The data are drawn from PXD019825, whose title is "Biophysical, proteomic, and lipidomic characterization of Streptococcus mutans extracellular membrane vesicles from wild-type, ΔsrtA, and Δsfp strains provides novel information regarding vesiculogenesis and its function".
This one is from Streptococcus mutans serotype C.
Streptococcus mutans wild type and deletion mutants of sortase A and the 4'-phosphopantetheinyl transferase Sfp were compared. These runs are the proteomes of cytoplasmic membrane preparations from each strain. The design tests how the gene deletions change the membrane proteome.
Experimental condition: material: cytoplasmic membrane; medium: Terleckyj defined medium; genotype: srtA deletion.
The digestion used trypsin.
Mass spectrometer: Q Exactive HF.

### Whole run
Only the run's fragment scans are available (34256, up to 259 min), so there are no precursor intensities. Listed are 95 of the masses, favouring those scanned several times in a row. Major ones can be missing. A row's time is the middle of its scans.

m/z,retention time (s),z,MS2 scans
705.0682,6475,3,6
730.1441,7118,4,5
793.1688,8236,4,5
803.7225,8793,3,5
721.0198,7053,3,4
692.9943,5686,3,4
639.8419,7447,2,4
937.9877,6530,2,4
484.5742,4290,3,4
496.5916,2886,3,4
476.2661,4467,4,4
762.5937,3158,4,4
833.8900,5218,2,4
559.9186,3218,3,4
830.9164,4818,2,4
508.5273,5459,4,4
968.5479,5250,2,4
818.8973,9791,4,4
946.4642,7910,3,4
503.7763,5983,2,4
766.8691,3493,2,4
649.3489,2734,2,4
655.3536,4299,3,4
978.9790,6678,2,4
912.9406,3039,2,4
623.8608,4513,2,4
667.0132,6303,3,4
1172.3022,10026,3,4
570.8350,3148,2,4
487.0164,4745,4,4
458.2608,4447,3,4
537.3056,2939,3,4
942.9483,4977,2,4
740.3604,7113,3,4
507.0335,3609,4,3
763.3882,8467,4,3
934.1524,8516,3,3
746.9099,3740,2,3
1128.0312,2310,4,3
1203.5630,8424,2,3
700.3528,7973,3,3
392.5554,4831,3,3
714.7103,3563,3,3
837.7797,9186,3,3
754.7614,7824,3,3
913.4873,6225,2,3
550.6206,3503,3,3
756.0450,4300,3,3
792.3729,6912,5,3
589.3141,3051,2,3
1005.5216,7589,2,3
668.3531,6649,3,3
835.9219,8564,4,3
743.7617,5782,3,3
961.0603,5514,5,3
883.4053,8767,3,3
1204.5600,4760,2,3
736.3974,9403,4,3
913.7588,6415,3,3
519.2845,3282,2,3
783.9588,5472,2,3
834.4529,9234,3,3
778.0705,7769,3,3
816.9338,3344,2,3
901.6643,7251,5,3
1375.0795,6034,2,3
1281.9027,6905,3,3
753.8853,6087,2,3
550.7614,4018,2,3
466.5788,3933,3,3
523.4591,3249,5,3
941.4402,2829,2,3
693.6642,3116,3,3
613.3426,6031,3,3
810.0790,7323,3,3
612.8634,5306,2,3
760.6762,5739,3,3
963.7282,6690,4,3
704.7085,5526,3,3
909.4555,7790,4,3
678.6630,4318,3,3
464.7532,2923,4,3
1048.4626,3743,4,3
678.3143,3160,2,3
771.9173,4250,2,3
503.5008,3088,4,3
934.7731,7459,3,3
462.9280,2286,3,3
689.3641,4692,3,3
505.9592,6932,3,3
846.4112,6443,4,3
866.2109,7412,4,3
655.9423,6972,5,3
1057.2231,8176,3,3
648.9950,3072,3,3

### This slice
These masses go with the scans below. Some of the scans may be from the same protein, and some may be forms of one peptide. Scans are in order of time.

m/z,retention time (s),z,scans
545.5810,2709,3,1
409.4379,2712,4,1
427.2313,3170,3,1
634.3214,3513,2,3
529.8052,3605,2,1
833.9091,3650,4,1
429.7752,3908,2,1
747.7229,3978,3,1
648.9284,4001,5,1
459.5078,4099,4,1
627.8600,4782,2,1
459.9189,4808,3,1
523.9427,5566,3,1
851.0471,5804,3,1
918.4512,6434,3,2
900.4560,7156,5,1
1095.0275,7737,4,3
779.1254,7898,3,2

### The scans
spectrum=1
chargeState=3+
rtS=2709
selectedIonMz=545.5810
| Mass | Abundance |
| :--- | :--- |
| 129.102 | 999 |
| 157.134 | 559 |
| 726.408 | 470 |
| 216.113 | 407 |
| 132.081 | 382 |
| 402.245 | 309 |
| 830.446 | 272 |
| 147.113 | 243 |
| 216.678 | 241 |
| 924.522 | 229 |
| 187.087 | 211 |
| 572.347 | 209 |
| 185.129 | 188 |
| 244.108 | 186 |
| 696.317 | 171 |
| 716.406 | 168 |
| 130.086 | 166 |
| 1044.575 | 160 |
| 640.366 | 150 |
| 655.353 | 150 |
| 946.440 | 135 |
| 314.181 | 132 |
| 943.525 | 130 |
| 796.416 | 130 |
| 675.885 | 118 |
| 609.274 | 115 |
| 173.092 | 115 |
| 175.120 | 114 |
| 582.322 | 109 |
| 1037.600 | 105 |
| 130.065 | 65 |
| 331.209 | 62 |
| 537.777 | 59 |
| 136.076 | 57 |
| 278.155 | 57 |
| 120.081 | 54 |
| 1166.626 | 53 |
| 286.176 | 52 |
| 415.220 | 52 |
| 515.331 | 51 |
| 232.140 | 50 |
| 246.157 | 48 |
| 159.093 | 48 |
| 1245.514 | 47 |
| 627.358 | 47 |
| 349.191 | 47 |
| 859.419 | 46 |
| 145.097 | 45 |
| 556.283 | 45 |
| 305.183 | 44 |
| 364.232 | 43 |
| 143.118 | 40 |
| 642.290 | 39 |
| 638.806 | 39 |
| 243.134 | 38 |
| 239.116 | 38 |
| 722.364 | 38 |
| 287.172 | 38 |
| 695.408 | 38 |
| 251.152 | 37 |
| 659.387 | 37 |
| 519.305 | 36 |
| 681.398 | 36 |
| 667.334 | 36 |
Best hit: GWDSDKSHLMEAMK
Confidence: 0.99
Also possible: none close
From: Type-2 restriction enzyme (SMU_506, Q8DVI2)
Explained peaks: 129.102 y1-H2O; 130.086 y1-NH3; 147.113 y1; 159.093 immonium W; 216.113 a2; 244.108 b2; 278.155 y2; 349.191 y3; 537.777 y9++; 609.274 y5; 638.806 y11++; 696.317 y12++; 722.364 y6; 859.419 y7; 946.440 y8

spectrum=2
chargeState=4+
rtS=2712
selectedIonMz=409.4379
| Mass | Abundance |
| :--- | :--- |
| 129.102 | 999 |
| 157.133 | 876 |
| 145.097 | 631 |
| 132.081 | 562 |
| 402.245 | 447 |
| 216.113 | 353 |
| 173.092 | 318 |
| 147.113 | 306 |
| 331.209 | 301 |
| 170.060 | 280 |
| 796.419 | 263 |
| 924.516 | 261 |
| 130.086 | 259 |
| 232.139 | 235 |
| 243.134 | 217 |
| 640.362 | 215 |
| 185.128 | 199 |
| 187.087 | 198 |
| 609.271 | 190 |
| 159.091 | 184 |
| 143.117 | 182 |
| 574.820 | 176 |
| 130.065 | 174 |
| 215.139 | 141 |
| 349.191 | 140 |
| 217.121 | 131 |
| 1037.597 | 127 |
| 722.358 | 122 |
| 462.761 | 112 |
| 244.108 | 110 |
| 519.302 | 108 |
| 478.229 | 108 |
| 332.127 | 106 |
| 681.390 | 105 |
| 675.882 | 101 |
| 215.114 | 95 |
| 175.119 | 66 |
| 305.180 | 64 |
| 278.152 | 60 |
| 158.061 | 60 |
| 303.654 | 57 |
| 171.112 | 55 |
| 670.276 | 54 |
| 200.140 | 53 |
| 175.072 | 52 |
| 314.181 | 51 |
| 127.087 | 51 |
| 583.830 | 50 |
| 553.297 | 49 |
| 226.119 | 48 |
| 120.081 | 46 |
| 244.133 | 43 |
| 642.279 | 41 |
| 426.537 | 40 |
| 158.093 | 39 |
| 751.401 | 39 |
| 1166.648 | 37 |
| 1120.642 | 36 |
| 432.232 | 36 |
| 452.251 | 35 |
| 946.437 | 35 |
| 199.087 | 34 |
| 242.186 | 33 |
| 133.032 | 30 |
Same neutral mass as scan 1, in a different charge state and at about the same time. Shared peaks include scan 1's b2, y1, y2, y3, y5, y6 and y8.
Best hit: GWDSDKSHLMEAMK
Confidence: 0.99
Also possible: none close
From: Type-2 restriction enzyme (SMU_506, Q8DVI2)
Explained peaks: 129.102 y1-H2O; 130.086 y1-NH3; 147.113 y1; 159.091 immonium W; 216.113 a2; 244.108 b2; 278.152 y2; 349.191 y3; 478.229 y4; 609.271 y5; 722.358 y6; 946.437 y8

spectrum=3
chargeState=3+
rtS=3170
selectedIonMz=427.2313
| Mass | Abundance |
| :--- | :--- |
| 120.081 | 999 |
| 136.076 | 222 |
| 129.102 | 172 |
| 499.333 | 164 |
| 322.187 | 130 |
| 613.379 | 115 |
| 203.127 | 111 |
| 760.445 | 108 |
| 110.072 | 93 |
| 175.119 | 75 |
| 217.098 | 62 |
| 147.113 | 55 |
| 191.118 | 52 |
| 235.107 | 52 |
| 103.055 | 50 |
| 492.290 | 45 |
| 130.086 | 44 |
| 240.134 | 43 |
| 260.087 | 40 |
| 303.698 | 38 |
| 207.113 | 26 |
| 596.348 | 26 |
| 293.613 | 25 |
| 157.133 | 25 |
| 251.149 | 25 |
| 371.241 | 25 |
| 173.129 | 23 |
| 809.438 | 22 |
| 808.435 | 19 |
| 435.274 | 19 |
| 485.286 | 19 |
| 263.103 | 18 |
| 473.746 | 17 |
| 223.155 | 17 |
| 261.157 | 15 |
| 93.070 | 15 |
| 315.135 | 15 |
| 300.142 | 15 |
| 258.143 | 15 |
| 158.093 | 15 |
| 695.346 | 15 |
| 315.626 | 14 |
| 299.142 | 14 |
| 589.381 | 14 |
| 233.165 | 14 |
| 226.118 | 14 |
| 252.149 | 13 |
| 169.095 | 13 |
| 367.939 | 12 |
Best hit: FDGSLFNPVRK
Confidence: 0.99
Also possible: none close
From: Type-2 restriction enzyme (SMU_506, Q8DVI2)
Explained peaks: 120.081 immonium F; 129.102 y1-H2O; 130.086 y1-NH3; 147.113 y1; 235.107 a2; 240.134 int(GSL-H2O); 258.143 int(GSL); 260.087 int(DGS); 263.103 b2; 499.333 y4; 596.348 y5-NH3; 613.379 y5; 760.445 y6

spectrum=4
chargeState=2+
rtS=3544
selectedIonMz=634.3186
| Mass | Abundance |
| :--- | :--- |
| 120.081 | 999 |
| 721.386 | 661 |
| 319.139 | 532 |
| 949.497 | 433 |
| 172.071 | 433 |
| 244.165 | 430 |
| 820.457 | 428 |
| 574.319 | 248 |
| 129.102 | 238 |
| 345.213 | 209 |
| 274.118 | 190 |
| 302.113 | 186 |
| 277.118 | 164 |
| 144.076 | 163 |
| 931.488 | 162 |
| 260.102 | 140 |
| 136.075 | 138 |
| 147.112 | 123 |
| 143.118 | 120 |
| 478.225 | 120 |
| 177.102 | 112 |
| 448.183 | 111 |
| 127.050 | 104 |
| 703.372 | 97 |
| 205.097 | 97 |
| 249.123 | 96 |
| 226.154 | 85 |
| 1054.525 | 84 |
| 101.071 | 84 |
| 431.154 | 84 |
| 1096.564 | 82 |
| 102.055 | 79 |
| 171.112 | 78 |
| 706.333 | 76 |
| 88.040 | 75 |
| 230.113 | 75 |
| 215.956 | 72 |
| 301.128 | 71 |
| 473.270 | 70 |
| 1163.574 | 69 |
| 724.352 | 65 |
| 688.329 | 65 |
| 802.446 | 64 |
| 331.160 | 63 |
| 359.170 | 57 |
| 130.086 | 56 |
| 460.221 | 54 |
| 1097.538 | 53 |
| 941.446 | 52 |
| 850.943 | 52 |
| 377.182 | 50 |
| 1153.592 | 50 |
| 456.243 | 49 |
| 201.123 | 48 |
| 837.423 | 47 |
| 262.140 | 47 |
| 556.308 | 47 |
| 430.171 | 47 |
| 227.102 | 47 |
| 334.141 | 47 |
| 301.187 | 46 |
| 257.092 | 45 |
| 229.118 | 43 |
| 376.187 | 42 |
Best hit: NGFEVFTQTPK
Confidence: 0.99
Also possible: none close
From: PepQ (pepQ, O30666)
Explained peaks: 101.071 immonium Q; 102.055 immonium E; 120.081 immonium F; 129.102 y1-H2O; 130.086 y1-NH3; 144.076 a2; 147.112 y1; 172.071 b2; 177.102 int(GF-CO); 201.123 int(EV-CO); 205.097 int(GF); 226.154 y2-H2O; 229.118 int(EV); 230.113 int(TQ); 244.165 y2; 249.123 int(FT); 277.118 int(FE); 301.128 b3-H2O; 302.113 b3-NH3; 319.139 b3; 331.160 int(TQT); 334.141 int(GFE); 345.213 y3; 359.170 int(FTQ-H2O); 376.187 int(FEV); 377.182 int(FTQ); 430.171 b4-H2O; 431.154 b4-NH3; 448.183 b4; 456.243 y4-NH3; 473.270 y4; 478.225 int(FTQT); 556.308 y5-H2O; 574.319 y5; 703.372 y6-H2O; 721.386 y6; 802.446 y7-H2O; 820.457 y7; 931.488 y8-H2O; 949.497 y8; 1096.564 y9; 1153.592 y10

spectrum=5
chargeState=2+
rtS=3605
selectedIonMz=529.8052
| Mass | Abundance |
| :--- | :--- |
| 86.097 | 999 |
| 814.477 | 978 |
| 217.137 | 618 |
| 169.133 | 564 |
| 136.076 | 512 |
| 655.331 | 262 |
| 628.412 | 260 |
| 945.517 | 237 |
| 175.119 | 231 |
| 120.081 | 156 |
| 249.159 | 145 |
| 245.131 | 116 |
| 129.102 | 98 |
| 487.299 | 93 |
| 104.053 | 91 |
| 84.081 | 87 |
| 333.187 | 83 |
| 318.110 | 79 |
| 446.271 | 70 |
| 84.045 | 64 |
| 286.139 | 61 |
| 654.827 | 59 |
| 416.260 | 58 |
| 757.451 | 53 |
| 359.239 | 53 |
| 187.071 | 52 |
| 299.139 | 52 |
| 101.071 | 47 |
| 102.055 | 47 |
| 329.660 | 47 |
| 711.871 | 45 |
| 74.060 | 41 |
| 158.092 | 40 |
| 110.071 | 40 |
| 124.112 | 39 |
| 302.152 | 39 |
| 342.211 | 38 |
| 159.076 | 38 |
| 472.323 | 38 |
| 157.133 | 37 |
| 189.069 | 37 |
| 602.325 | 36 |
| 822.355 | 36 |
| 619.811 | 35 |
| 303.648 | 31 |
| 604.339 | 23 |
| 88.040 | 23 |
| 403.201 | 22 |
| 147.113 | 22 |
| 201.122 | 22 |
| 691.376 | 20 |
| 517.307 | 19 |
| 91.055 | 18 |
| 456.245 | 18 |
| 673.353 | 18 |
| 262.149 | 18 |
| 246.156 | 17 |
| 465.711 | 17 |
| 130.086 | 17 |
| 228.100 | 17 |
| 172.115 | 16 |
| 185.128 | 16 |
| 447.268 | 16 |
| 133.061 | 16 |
Best hit: IMGEVGILAR
Confidence: 0.99
Also possible: none close
From: ATP-grasp domain-containing protein (IGS65_001745, A0AAX1K3A0)
Explained peaks: 84.045 immonium E-H2O; 86.097 immonium L/I; 102.055 immonium E; 104.053 immonium M; 157.133 int(LA-CO); 158.092 y1-NH3; 159.076 int(GE-CO); 175.119 y1; 185.128 int(LA); 187.071 int(GE); 189.069 int(MG); 217.137 a2; 245.131 b2; 246.156 y2; 286.139 int(GEV); 302.152 b3; 318.110 int(MGE); 342.211 y3-NH3; 359.239 y3; 472.323 y4; 628.412 y6; 757.451 y7; 814.477 y8; 945.517 y9

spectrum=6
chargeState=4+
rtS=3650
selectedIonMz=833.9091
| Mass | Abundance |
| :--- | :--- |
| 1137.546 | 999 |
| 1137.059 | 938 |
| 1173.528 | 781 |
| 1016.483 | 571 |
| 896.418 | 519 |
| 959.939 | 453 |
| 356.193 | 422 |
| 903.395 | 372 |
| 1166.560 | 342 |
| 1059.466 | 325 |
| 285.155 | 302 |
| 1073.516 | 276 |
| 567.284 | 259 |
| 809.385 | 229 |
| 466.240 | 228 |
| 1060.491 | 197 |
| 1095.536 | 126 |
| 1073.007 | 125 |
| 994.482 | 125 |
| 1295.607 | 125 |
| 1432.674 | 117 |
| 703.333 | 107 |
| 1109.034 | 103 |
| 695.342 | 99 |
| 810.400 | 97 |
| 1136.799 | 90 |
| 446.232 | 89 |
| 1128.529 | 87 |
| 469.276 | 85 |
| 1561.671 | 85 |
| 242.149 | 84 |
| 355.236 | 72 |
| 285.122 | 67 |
Best hit: LTSSQSAGKDVSNTIAISGNNINYSNQTGYAR selected as M+1
Confidence: 0.75
Also possible: none close
From: Wall-associated protein (wapA, P11000), if the peptide is right
Explained peaks: 466.240 y4; 567.284 y5; 695.342 y6; 809.385 y7; 896.418 y8; 1059.466 y9; 1073.516 y31+++; 1137.059 b23++; 1173.528 y10

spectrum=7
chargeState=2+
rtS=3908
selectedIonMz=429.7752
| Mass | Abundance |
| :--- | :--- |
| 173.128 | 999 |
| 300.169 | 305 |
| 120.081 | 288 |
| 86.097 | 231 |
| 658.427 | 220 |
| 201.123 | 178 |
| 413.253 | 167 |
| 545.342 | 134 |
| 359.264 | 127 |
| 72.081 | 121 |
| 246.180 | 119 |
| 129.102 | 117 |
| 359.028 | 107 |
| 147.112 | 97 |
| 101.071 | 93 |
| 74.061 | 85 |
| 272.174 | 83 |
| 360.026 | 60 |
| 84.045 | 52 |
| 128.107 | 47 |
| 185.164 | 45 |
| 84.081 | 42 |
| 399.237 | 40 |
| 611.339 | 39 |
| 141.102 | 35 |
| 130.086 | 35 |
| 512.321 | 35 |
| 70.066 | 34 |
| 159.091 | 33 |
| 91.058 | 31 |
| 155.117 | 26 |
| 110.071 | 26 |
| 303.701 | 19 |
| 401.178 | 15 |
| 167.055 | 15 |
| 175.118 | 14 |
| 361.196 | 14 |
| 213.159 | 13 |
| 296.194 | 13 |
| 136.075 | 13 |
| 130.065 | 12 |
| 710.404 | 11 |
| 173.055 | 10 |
Best hit: TVIWLVK
Confidence: 0.99
Also possible: none close
From: DUF3592 domain-containing protein (IGS65_003265, A0AAX1K490)
Explained peaks: 72.081 immonium V; 74.061 a1; 84.081 immonium K-NH3; 86.097 immonium L/I; 129.102 y1-H2O; 130.086 y1-NH3; 147.112 y1; 159.091 immonium W; 173.128 a2; 185.164 int(VI-CO); 201.123 b2; 213.159 int(VI); 246.180 y2; 272.174 int(IW-CO); 296.194 b3-H2O; 300.169 int(IW); 359.264 y3; 399.237 int(VIW); 413.253 int(IWL); 512.321 int(VIWL); 545.342 y4; 658.427 y5

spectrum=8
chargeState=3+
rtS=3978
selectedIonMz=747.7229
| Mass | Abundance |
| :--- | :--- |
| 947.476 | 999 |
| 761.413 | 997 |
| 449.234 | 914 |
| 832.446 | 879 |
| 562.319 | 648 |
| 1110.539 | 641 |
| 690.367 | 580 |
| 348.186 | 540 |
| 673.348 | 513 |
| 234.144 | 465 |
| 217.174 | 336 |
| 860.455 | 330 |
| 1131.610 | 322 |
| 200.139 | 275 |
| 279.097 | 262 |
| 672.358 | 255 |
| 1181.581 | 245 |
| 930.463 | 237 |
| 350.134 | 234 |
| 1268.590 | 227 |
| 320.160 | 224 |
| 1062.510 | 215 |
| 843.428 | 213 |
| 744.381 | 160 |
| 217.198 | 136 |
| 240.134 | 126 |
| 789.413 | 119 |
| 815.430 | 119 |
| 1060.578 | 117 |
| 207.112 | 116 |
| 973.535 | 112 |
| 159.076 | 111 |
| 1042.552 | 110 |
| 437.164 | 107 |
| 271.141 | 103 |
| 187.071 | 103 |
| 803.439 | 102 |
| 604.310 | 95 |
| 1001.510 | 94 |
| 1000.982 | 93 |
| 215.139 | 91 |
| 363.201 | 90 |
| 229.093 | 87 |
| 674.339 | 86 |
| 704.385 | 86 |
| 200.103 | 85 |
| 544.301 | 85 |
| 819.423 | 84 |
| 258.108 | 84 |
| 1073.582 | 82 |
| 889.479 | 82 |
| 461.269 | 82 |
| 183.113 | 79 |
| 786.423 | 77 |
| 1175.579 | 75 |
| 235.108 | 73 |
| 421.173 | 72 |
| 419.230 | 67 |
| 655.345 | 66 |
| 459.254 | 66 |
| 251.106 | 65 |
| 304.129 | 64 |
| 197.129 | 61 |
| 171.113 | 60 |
Best hit: no confident match

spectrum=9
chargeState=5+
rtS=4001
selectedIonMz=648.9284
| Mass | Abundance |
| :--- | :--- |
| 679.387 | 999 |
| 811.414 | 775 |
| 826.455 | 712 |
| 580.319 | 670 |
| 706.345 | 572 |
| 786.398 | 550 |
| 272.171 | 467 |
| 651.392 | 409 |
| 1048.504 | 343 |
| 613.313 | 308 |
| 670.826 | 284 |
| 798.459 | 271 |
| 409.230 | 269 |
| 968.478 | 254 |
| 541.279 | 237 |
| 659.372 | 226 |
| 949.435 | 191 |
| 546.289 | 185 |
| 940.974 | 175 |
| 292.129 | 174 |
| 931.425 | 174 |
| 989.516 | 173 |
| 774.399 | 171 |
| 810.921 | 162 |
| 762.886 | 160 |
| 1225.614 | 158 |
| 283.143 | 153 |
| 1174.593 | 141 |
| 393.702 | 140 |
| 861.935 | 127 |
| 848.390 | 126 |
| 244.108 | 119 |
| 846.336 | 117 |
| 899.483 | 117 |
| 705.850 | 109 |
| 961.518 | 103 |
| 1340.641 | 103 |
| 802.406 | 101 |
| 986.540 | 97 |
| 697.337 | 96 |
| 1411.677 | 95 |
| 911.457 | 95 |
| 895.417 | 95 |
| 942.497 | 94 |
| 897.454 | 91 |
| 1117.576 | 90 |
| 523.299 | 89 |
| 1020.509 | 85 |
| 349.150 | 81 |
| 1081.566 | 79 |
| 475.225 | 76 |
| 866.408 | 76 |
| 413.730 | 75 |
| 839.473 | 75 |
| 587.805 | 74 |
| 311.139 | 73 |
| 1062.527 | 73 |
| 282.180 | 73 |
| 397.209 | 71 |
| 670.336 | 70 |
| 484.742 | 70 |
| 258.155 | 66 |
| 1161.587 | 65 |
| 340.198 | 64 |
Best hit: MITSKDNLTLIFVHAC(cam)GVGNWMWYKQK
Confidence: 0.60
Also possible: none close
From: Alpha/beta superfamily hydrolase (SMU_1337c, Q8DTK0), if the peptide is right
Explained peaks: 670.336 y10++; 866.408 y6-NH3; 942.497 b17-H2O++; 1020.509 b19-H2O++; 1062.527 y17++; 1117.576 b10; 1340.641 y22++

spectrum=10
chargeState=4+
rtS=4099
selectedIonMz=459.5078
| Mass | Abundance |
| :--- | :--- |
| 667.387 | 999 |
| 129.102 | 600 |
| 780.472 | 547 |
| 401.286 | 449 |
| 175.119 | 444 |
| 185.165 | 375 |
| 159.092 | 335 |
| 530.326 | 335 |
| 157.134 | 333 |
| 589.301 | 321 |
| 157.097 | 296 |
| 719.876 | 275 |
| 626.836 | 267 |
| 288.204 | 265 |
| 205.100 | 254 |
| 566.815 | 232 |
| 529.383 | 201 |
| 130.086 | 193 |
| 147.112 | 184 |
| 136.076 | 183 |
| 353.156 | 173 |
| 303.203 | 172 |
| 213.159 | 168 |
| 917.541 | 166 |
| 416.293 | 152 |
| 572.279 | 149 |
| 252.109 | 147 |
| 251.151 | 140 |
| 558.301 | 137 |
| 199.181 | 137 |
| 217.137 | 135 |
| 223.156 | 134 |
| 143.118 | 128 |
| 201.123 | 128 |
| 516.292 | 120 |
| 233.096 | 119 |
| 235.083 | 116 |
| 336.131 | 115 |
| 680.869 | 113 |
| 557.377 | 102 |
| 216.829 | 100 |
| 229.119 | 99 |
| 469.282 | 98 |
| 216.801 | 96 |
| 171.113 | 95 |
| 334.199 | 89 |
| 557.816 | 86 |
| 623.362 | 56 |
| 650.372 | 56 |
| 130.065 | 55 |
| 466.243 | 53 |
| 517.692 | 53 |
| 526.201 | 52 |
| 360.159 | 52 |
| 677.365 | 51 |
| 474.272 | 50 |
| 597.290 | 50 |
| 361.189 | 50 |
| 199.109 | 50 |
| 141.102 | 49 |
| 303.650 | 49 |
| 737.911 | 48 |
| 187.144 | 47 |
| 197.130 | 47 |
Best hit: IVAIWAEDDRHLIGVK
Confidence: 0.90
Also possible: none close
From: Dihydrofolate reductase (IGS65_003465, A0AAX1K4C8)
Explained peaks: 129.102 y1-H2O; 130.086 y1-NH3; 147.112 y1; 159.092 immonium W; 185.165 a2; 213.159 b2; 303.203 y3; 469.282 y8++; 626.836 y11++; 719.876 y12++
Further peaks fit a co-eluting peptide: KTMLDLTNHIHELLR (4+, m/z 459.26): 175.119 y1; 288.204 y2; 361.189 b3; 401.286 y3; 474.272 b4; 530.326 y4; 589.301 b5; 667.387 y5; 780.472 y6

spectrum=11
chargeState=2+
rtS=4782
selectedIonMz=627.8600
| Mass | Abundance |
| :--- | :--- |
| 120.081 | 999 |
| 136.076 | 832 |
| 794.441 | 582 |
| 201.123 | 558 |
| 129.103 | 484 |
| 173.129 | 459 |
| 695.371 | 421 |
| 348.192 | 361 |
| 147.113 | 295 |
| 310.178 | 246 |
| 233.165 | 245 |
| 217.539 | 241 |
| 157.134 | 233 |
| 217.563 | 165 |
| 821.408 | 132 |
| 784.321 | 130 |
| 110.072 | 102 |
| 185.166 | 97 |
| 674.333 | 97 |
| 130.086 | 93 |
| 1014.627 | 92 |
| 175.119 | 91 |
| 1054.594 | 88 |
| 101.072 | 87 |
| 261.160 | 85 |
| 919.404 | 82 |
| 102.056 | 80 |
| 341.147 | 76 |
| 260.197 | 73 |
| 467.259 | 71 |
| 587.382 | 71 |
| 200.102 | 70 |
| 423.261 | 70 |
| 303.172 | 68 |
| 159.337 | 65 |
Best hit: SLFIVGGASIYK
Confidence: 0.99
Also possible: none close
From: Dihydrofolate reductase (IGS65_003465, A0AAX1K4C8)
Explained peaks: 120.081 immonium F; 129.103 y1-H2O; 130.086 y1-NH3; 136.076 immonium Y; 147.113 y1; 173.129 a2; 201.123 b2; 233.165 int(LF-CO); 261.160 int(LF); 310.178 y2; 348.192 b3; 423.261 y3; 695.371 y7; 794.441 y8; 1054.594 y10

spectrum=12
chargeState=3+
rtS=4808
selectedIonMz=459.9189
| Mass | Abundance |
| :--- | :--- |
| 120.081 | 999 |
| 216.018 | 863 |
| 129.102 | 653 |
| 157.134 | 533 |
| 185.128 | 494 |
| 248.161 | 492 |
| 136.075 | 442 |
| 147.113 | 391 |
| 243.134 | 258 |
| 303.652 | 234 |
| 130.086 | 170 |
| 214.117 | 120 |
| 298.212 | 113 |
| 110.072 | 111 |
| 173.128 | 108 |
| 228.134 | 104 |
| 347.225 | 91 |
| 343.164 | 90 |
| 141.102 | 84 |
Best hit: IALEFDNLNVTK selected as M+1
Confidence: 0.85
Also possible: none close
From: PepQ (pepQ, O30666)
Explained peaks: 120.081 immonium F; 129.102 y1-H2O; 130.086 y1-NH3; 147.113 y1; 157.134 a2; 185.128 b2; 214.117 int(NV); 228.134 int(NL); 243.134 int(LE); 248.161 y2; 298.212 b3; 347.225 y3

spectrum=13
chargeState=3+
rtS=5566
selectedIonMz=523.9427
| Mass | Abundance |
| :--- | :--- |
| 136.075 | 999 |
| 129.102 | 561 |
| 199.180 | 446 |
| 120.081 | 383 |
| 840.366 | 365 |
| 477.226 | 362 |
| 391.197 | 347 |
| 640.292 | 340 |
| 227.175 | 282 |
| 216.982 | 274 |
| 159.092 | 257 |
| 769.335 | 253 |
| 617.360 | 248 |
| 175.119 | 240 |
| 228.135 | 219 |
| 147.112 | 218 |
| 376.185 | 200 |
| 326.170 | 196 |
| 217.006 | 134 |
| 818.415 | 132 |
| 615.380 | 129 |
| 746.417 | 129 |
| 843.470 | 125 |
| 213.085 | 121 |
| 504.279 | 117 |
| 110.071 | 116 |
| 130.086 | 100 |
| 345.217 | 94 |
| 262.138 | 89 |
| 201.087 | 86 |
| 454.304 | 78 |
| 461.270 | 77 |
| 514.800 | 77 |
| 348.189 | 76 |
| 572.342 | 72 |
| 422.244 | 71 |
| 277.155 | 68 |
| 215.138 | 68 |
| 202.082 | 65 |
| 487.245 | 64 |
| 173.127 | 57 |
Best hit: LILNYLAEYTNDK
Confidence: 0.99
Also possible: none close
From: Alpha/beta superfamily hydrolase (SMU_1337c, Q8DTK0)
Explained peaks: 129.102 y1-H2O; 130.086 y1-NH3; 136.075 immonium Y; 147.112 y1; 199.180 a2; 201.087 int(AE); 227.175 b2; 228.135 int(LN); 262.138 y2; 277.155 int(YL); 348.189 int(YLA); 376.185 y3; 391.197 int(LNY); 454.304 b4; 477.226 y4; 504.279 int(ILNY); 617.360 b5; 640.292 y5; 769.335 y6; 840.366 y7

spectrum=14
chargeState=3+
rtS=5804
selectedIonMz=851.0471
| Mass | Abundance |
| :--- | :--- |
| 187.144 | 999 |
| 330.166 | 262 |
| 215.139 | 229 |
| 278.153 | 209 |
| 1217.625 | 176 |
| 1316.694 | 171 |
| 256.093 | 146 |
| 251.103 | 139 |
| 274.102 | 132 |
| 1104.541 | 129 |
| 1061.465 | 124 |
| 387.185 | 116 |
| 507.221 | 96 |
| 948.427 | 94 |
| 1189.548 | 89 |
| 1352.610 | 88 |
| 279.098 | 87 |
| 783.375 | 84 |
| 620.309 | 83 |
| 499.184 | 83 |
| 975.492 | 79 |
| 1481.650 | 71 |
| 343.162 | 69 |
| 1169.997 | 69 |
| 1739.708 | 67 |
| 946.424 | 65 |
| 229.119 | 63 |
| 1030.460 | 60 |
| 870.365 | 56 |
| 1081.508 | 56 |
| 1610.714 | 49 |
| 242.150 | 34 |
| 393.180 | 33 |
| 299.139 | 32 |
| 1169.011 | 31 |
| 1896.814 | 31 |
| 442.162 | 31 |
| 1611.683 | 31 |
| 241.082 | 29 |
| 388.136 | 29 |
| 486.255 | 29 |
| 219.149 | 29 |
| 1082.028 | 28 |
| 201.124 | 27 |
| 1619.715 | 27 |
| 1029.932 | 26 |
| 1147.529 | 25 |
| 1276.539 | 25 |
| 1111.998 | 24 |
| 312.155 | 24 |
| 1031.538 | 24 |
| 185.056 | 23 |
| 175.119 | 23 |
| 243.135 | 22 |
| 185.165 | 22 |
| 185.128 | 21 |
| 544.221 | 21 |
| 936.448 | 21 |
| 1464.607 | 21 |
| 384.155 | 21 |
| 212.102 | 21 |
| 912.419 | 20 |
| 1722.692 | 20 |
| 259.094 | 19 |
Best hit: TLDYYGVEEEYKDYYLNDMK
Confidence: 0.99
Also possible: none close
From: Alpha/beta superfamily hydrolase (SMU_1337c, Q8DTK0)
Explained peaks: 187.144 a2; 201.124 int(LD-CO); 215.139 b2; 229.119 int(LD); 241.082 int(EE-H2O); 251.103 int(DY-CO); 259.094 int(EE); 278.153 y2; 279.098 int(DY); 312.155 b3-H2O; 330.166 b3; 343.162 int(LND); 384.155 int(YYG); 388.136 int(EEE); 393.180 y3; 442.162 int(DYY); 499.184 int(DYYG); 507.221 y4; 620.309 y5; 783.375 y6; 870.365 y13++; 946.424 y7; 948.427 y15++; 1061.465 y8; 1169.011 y18++; 1189.548 y9; 1352.610 y10; 1464.607 y11-NH3; 1481.650 y11; 1610.714 y12; 1722.692 y13-NH3

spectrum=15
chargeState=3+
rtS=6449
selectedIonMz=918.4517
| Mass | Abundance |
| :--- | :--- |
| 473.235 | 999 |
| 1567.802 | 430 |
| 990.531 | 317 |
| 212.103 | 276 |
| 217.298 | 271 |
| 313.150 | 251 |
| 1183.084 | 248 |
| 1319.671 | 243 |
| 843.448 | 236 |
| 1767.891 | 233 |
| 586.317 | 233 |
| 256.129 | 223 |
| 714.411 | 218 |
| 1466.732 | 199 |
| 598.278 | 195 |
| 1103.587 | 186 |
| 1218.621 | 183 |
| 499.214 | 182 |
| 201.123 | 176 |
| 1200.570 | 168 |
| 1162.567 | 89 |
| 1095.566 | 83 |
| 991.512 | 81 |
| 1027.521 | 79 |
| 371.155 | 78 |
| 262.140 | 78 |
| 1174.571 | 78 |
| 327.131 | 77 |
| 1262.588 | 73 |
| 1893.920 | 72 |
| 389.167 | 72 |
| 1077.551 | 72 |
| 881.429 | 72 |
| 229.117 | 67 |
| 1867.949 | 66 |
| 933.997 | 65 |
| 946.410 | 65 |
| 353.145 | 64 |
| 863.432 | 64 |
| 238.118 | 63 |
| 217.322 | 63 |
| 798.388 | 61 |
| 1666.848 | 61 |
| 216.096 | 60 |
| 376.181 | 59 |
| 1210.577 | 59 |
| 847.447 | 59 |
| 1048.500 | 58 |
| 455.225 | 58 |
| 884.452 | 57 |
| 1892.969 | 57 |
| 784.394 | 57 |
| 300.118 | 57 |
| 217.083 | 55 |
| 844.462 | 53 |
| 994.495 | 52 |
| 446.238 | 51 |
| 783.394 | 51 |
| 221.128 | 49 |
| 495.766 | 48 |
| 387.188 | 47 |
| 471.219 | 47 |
Best hit: ATTDPNTGEVTVTFTDIFEKLPNDK
Confidence: 0.99
Also possible: none close
From: Wall-associated protein (wapA, P11000)
Explained peaks: 201.123 int(VT); 212.103 int(PN); 216.096 int(NT); 217.083 int(TD); 229.117 int(EV); 256.129 b3-H2O; 262.140 y2; 313.150 int(PNT); 327.131 int(DPN); 371.155 b4-H2O; 376.181 y3; 387.188 int(TGEV); 389.167 b4; 455.225 y4-H2O; 473.235 y4; 495.766 y8++; 499.214 int(PNTGE); 586.317 y5; 598.278 int(PNTGEV); 714.411 y6; 784.394 y13++; 843.448 y7; 884.452 y15++; 933.997 y16++; 990.531 y8; 1077.551 y19++; 1103.587 y9; 1174.571 y21-NH3++; 1183.084 y21++; 1218.621 y10; 1319.671 y11; 1466.732 y12; 1567.802 y13; 1666.848 y14; 1767.891 y15

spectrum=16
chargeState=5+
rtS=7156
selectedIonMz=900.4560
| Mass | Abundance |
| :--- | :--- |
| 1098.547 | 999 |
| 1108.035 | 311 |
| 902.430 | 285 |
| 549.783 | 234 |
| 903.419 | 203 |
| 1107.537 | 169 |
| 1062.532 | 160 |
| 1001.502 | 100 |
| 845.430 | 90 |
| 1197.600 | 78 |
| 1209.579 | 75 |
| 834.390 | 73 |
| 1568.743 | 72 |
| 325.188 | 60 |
Best hit: LPNDKAMTLNFNAQLNHNNISIPGVVNFNYNNVAYSSYVK
Confidence: 0.60
Also possible: YTNDRGELIFTAADIKGYANPQVSGYLGVWVPVGAAADQDVR selected as M+1, probability 0.15
From: Wall-associated protein (wapA, P11000), if the peptide is right
Explained peaks (first sequence): 325.188 b3; 549.783 b10++; 1098.547 b10; 1568.743 y13

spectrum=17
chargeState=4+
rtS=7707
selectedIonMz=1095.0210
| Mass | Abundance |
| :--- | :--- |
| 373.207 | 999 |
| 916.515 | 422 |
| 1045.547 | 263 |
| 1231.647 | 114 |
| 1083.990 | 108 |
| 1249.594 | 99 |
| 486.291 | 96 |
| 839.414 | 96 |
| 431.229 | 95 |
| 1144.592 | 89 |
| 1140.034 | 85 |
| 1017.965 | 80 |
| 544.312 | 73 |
Best hit: LGHGIGMGLHEFPSIMAGNDMLLEEGMC(cam)FSVEPGIYIPEK selected as M+1
Confidence: 0.30
Also possible: LGHGIGMGLHEFPSIMAGNDMILEEGMC(cam)FSVEPGIYIPEK selected as M+1, probability 0.30
From: PepQ (pepQ, O30666), if the peptide is right
Explained peaks (first sequence): 373.207 y3; 431.229 int(PGIY); 486.291 y4; 544.312 int(PGIYI); 839.414 b16++; 916.515 y8; 1017.965 b20++; 1045.547 y9; 1140.034 b22++; 1231.647 y11; 1249.594 b12

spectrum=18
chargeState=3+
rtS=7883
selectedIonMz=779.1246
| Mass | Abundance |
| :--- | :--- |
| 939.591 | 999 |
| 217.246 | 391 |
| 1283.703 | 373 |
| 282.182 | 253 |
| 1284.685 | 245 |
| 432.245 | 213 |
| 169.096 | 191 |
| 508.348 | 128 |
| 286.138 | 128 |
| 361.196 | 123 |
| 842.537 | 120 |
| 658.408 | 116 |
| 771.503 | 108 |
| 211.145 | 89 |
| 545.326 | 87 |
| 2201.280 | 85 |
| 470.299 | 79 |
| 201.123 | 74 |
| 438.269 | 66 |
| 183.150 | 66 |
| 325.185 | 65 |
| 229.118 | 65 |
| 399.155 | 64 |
Best hit: KLPLNLFIDNDIPALILVGEK
Confidence: 0.90
Also possible: none close
From: Alpha/beta superfamily hydrolase (SMU_1337c, Q8DTK0)
Explained peaks: 169.096 int(PA); 183.150 int(LP-CO); 201.123 int(ID-CO); 211.145 int(LP); 229.118 int(ID); 282.182 int(IPA); 286.138 int(VGE); 325.185 int(PLN); 432.245 y4; 438.269 int(LPLN); 470.299 b8++; 508.348 int(PALIL); 545.326 y5; 658.408 y6; 771.503 y7; 842.537 y8; 939.591 b8; 1283.703 b11

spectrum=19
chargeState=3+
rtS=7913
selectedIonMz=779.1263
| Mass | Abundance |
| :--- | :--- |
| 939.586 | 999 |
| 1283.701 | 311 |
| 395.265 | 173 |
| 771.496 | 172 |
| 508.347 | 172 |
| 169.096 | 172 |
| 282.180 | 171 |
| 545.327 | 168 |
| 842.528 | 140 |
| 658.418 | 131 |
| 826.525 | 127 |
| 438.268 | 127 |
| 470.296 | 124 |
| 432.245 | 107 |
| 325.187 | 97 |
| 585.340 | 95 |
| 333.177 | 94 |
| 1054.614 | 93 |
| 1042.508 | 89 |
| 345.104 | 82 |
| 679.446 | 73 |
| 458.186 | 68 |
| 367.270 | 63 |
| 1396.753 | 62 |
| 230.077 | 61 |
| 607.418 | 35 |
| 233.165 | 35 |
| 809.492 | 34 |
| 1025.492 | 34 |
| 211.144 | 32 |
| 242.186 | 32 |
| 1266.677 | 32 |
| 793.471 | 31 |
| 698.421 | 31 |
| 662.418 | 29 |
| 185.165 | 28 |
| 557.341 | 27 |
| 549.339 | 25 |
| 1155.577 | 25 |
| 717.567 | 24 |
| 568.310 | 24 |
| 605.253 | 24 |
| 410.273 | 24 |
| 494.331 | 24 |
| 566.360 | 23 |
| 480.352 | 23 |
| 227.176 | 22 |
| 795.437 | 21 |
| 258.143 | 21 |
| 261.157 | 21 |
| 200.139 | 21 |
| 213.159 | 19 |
Same precursor as scan 18. The peaks in common include that scan's b8, b8++, b11, y4, y5, y6, y7 and y8.
Best hit: KLPLNLFIDNDIPALILVGEK
Confidence: 0.99
Also possible: none close
From: Alpha/beta superfamily hydrolase (SMU_1337c, Q8DTK0)
Explained peaks: 169.096 int(PA); 185.165 int(LV-CO); 211.144 int(LP); 213.159 int(LV); 227.176 int(LI); 230.077 int(DN); 233.165 int(LF-CO); 242.186 b2; 258.143 y2-H2O; 261.157 int(LF); 282.180 int(IPA); 325.187 int(PLN); 333.177 y3; 345.104 int(DND); 395.265 int(IPAL); 432.245 y4; 438.268 int(LPLN); 458.186 int(IDND); 470.296 b8++; 508.347 int(PALIL); 545.327 y5; 549.339 b5-NH3; 566.360 b5; 585.340 int(PLNLF); 607.418 int(PALILV); 658.418 y6; 662.418 b6-NH3; 679.446 b6; 698.421 int(PLNLFI); 771.496 y7; 809.492 b7-NH3; 826.525 b7; 842.528 y8; 939.586 b8; 1054.614 b9; 1266.677 b11-NH3; 1283.701 b11; 1396.753 y13

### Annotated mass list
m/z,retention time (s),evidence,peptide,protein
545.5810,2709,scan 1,GWDSDKSHLMEAMK,Type-2 restriction enzyme (Q8DVI2)
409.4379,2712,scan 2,GWDSDKSHLMEAMK,Type-2 restriction enzyme (Q8DVI2)
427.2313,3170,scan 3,FDGSLFNPVRK,Type-2 restriction enzyme (Q8DVI2)
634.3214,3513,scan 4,NGFEVFTQTPK,pepQ
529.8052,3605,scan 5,IMGEVGILAR,ATP-grasp domain-containing protein (A0AAX1K3A0)
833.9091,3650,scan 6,LTSSQSAGKDVSNTIAISGNNINYSNQTGYAR selected as M+1 (uncertain),"wapA, if the peptide is right"
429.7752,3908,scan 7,TVIWLVK,DUF3592 domain-containing protein (A0AAX1K490)
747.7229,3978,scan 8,not assigned,-
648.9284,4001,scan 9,MITSKDNLTLIFVHAC(cam)GVGNWMWYKQK (uncertain),"Alpha/beta superfamily hydrolase (Q8DTK0), if the peptide is right"
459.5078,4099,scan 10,IVAIWAEDDRHLIGVK,Dihydrofolate reductase (A0AAX1K4C8)
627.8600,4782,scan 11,SLFIVGGASIYK,Dihydrofolate reductase (A0AAX1K4C8)
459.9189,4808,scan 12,IALEFDNLNVTK selected as M+1,pepQ
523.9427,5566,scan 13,LILNYLAEYTNDK,Alpha/beta superfamily hydrolase (Q8DTK0)
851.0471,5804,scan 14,TLDYYGVEEEYKDYYLNDMK,Alpha/beta superfamily hydrolase (Q8DTK0)
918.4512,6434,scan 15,ATTDPNTGEVTVTFTDIFEKLPNDK,wapA
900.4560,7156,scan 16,LPNDKAMTLNFNAQLNHNNISIPGVVNFNYNNVAYSSYVK (uncertain),"wapA, if the peptide is right"
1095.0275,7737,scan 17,LGHGIGMGLHEFPSIMAGNDMLLEEGMC(cam)FSVEPGIYIPEK selected as M+1 (only a guess),"pepQ, if the peptide is right"
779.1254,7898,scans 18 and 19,KLPLNLFIDNDIPALILVGEK,Alpha/beta superfamily hydrolase (Q8DTK0)

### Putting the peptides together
- Scans 1, 2 and 3: 2 peptides of Type-2 restriction enzyme (SMU_506, Q8DVI2). These scans cover residues 222-232 and 278-291 of its 312 residues.
- Scans 4 and 12: 2 peptides of PepQ (pepQ, O30666). These scans cover residues 97-108 and 344-354 of its 359 residues. Scan 17 may belong here too.
- Scans 10 and 11: 2 peptides of Dihydrofolate reductase (IGS65_003465, A0AAX1K4C8). These scans cover residues 9-24 and 100-111 of its 170 residues.
- Scans 13, 14, 18 and 19: 3 peptides of Alpha/beta superfamily hydrolase (SMU_1337c, Q8DTK0). These scans cover residues 83-95, 143-162 and 180-200 of its 249 residues. Scan 9 may belong here too.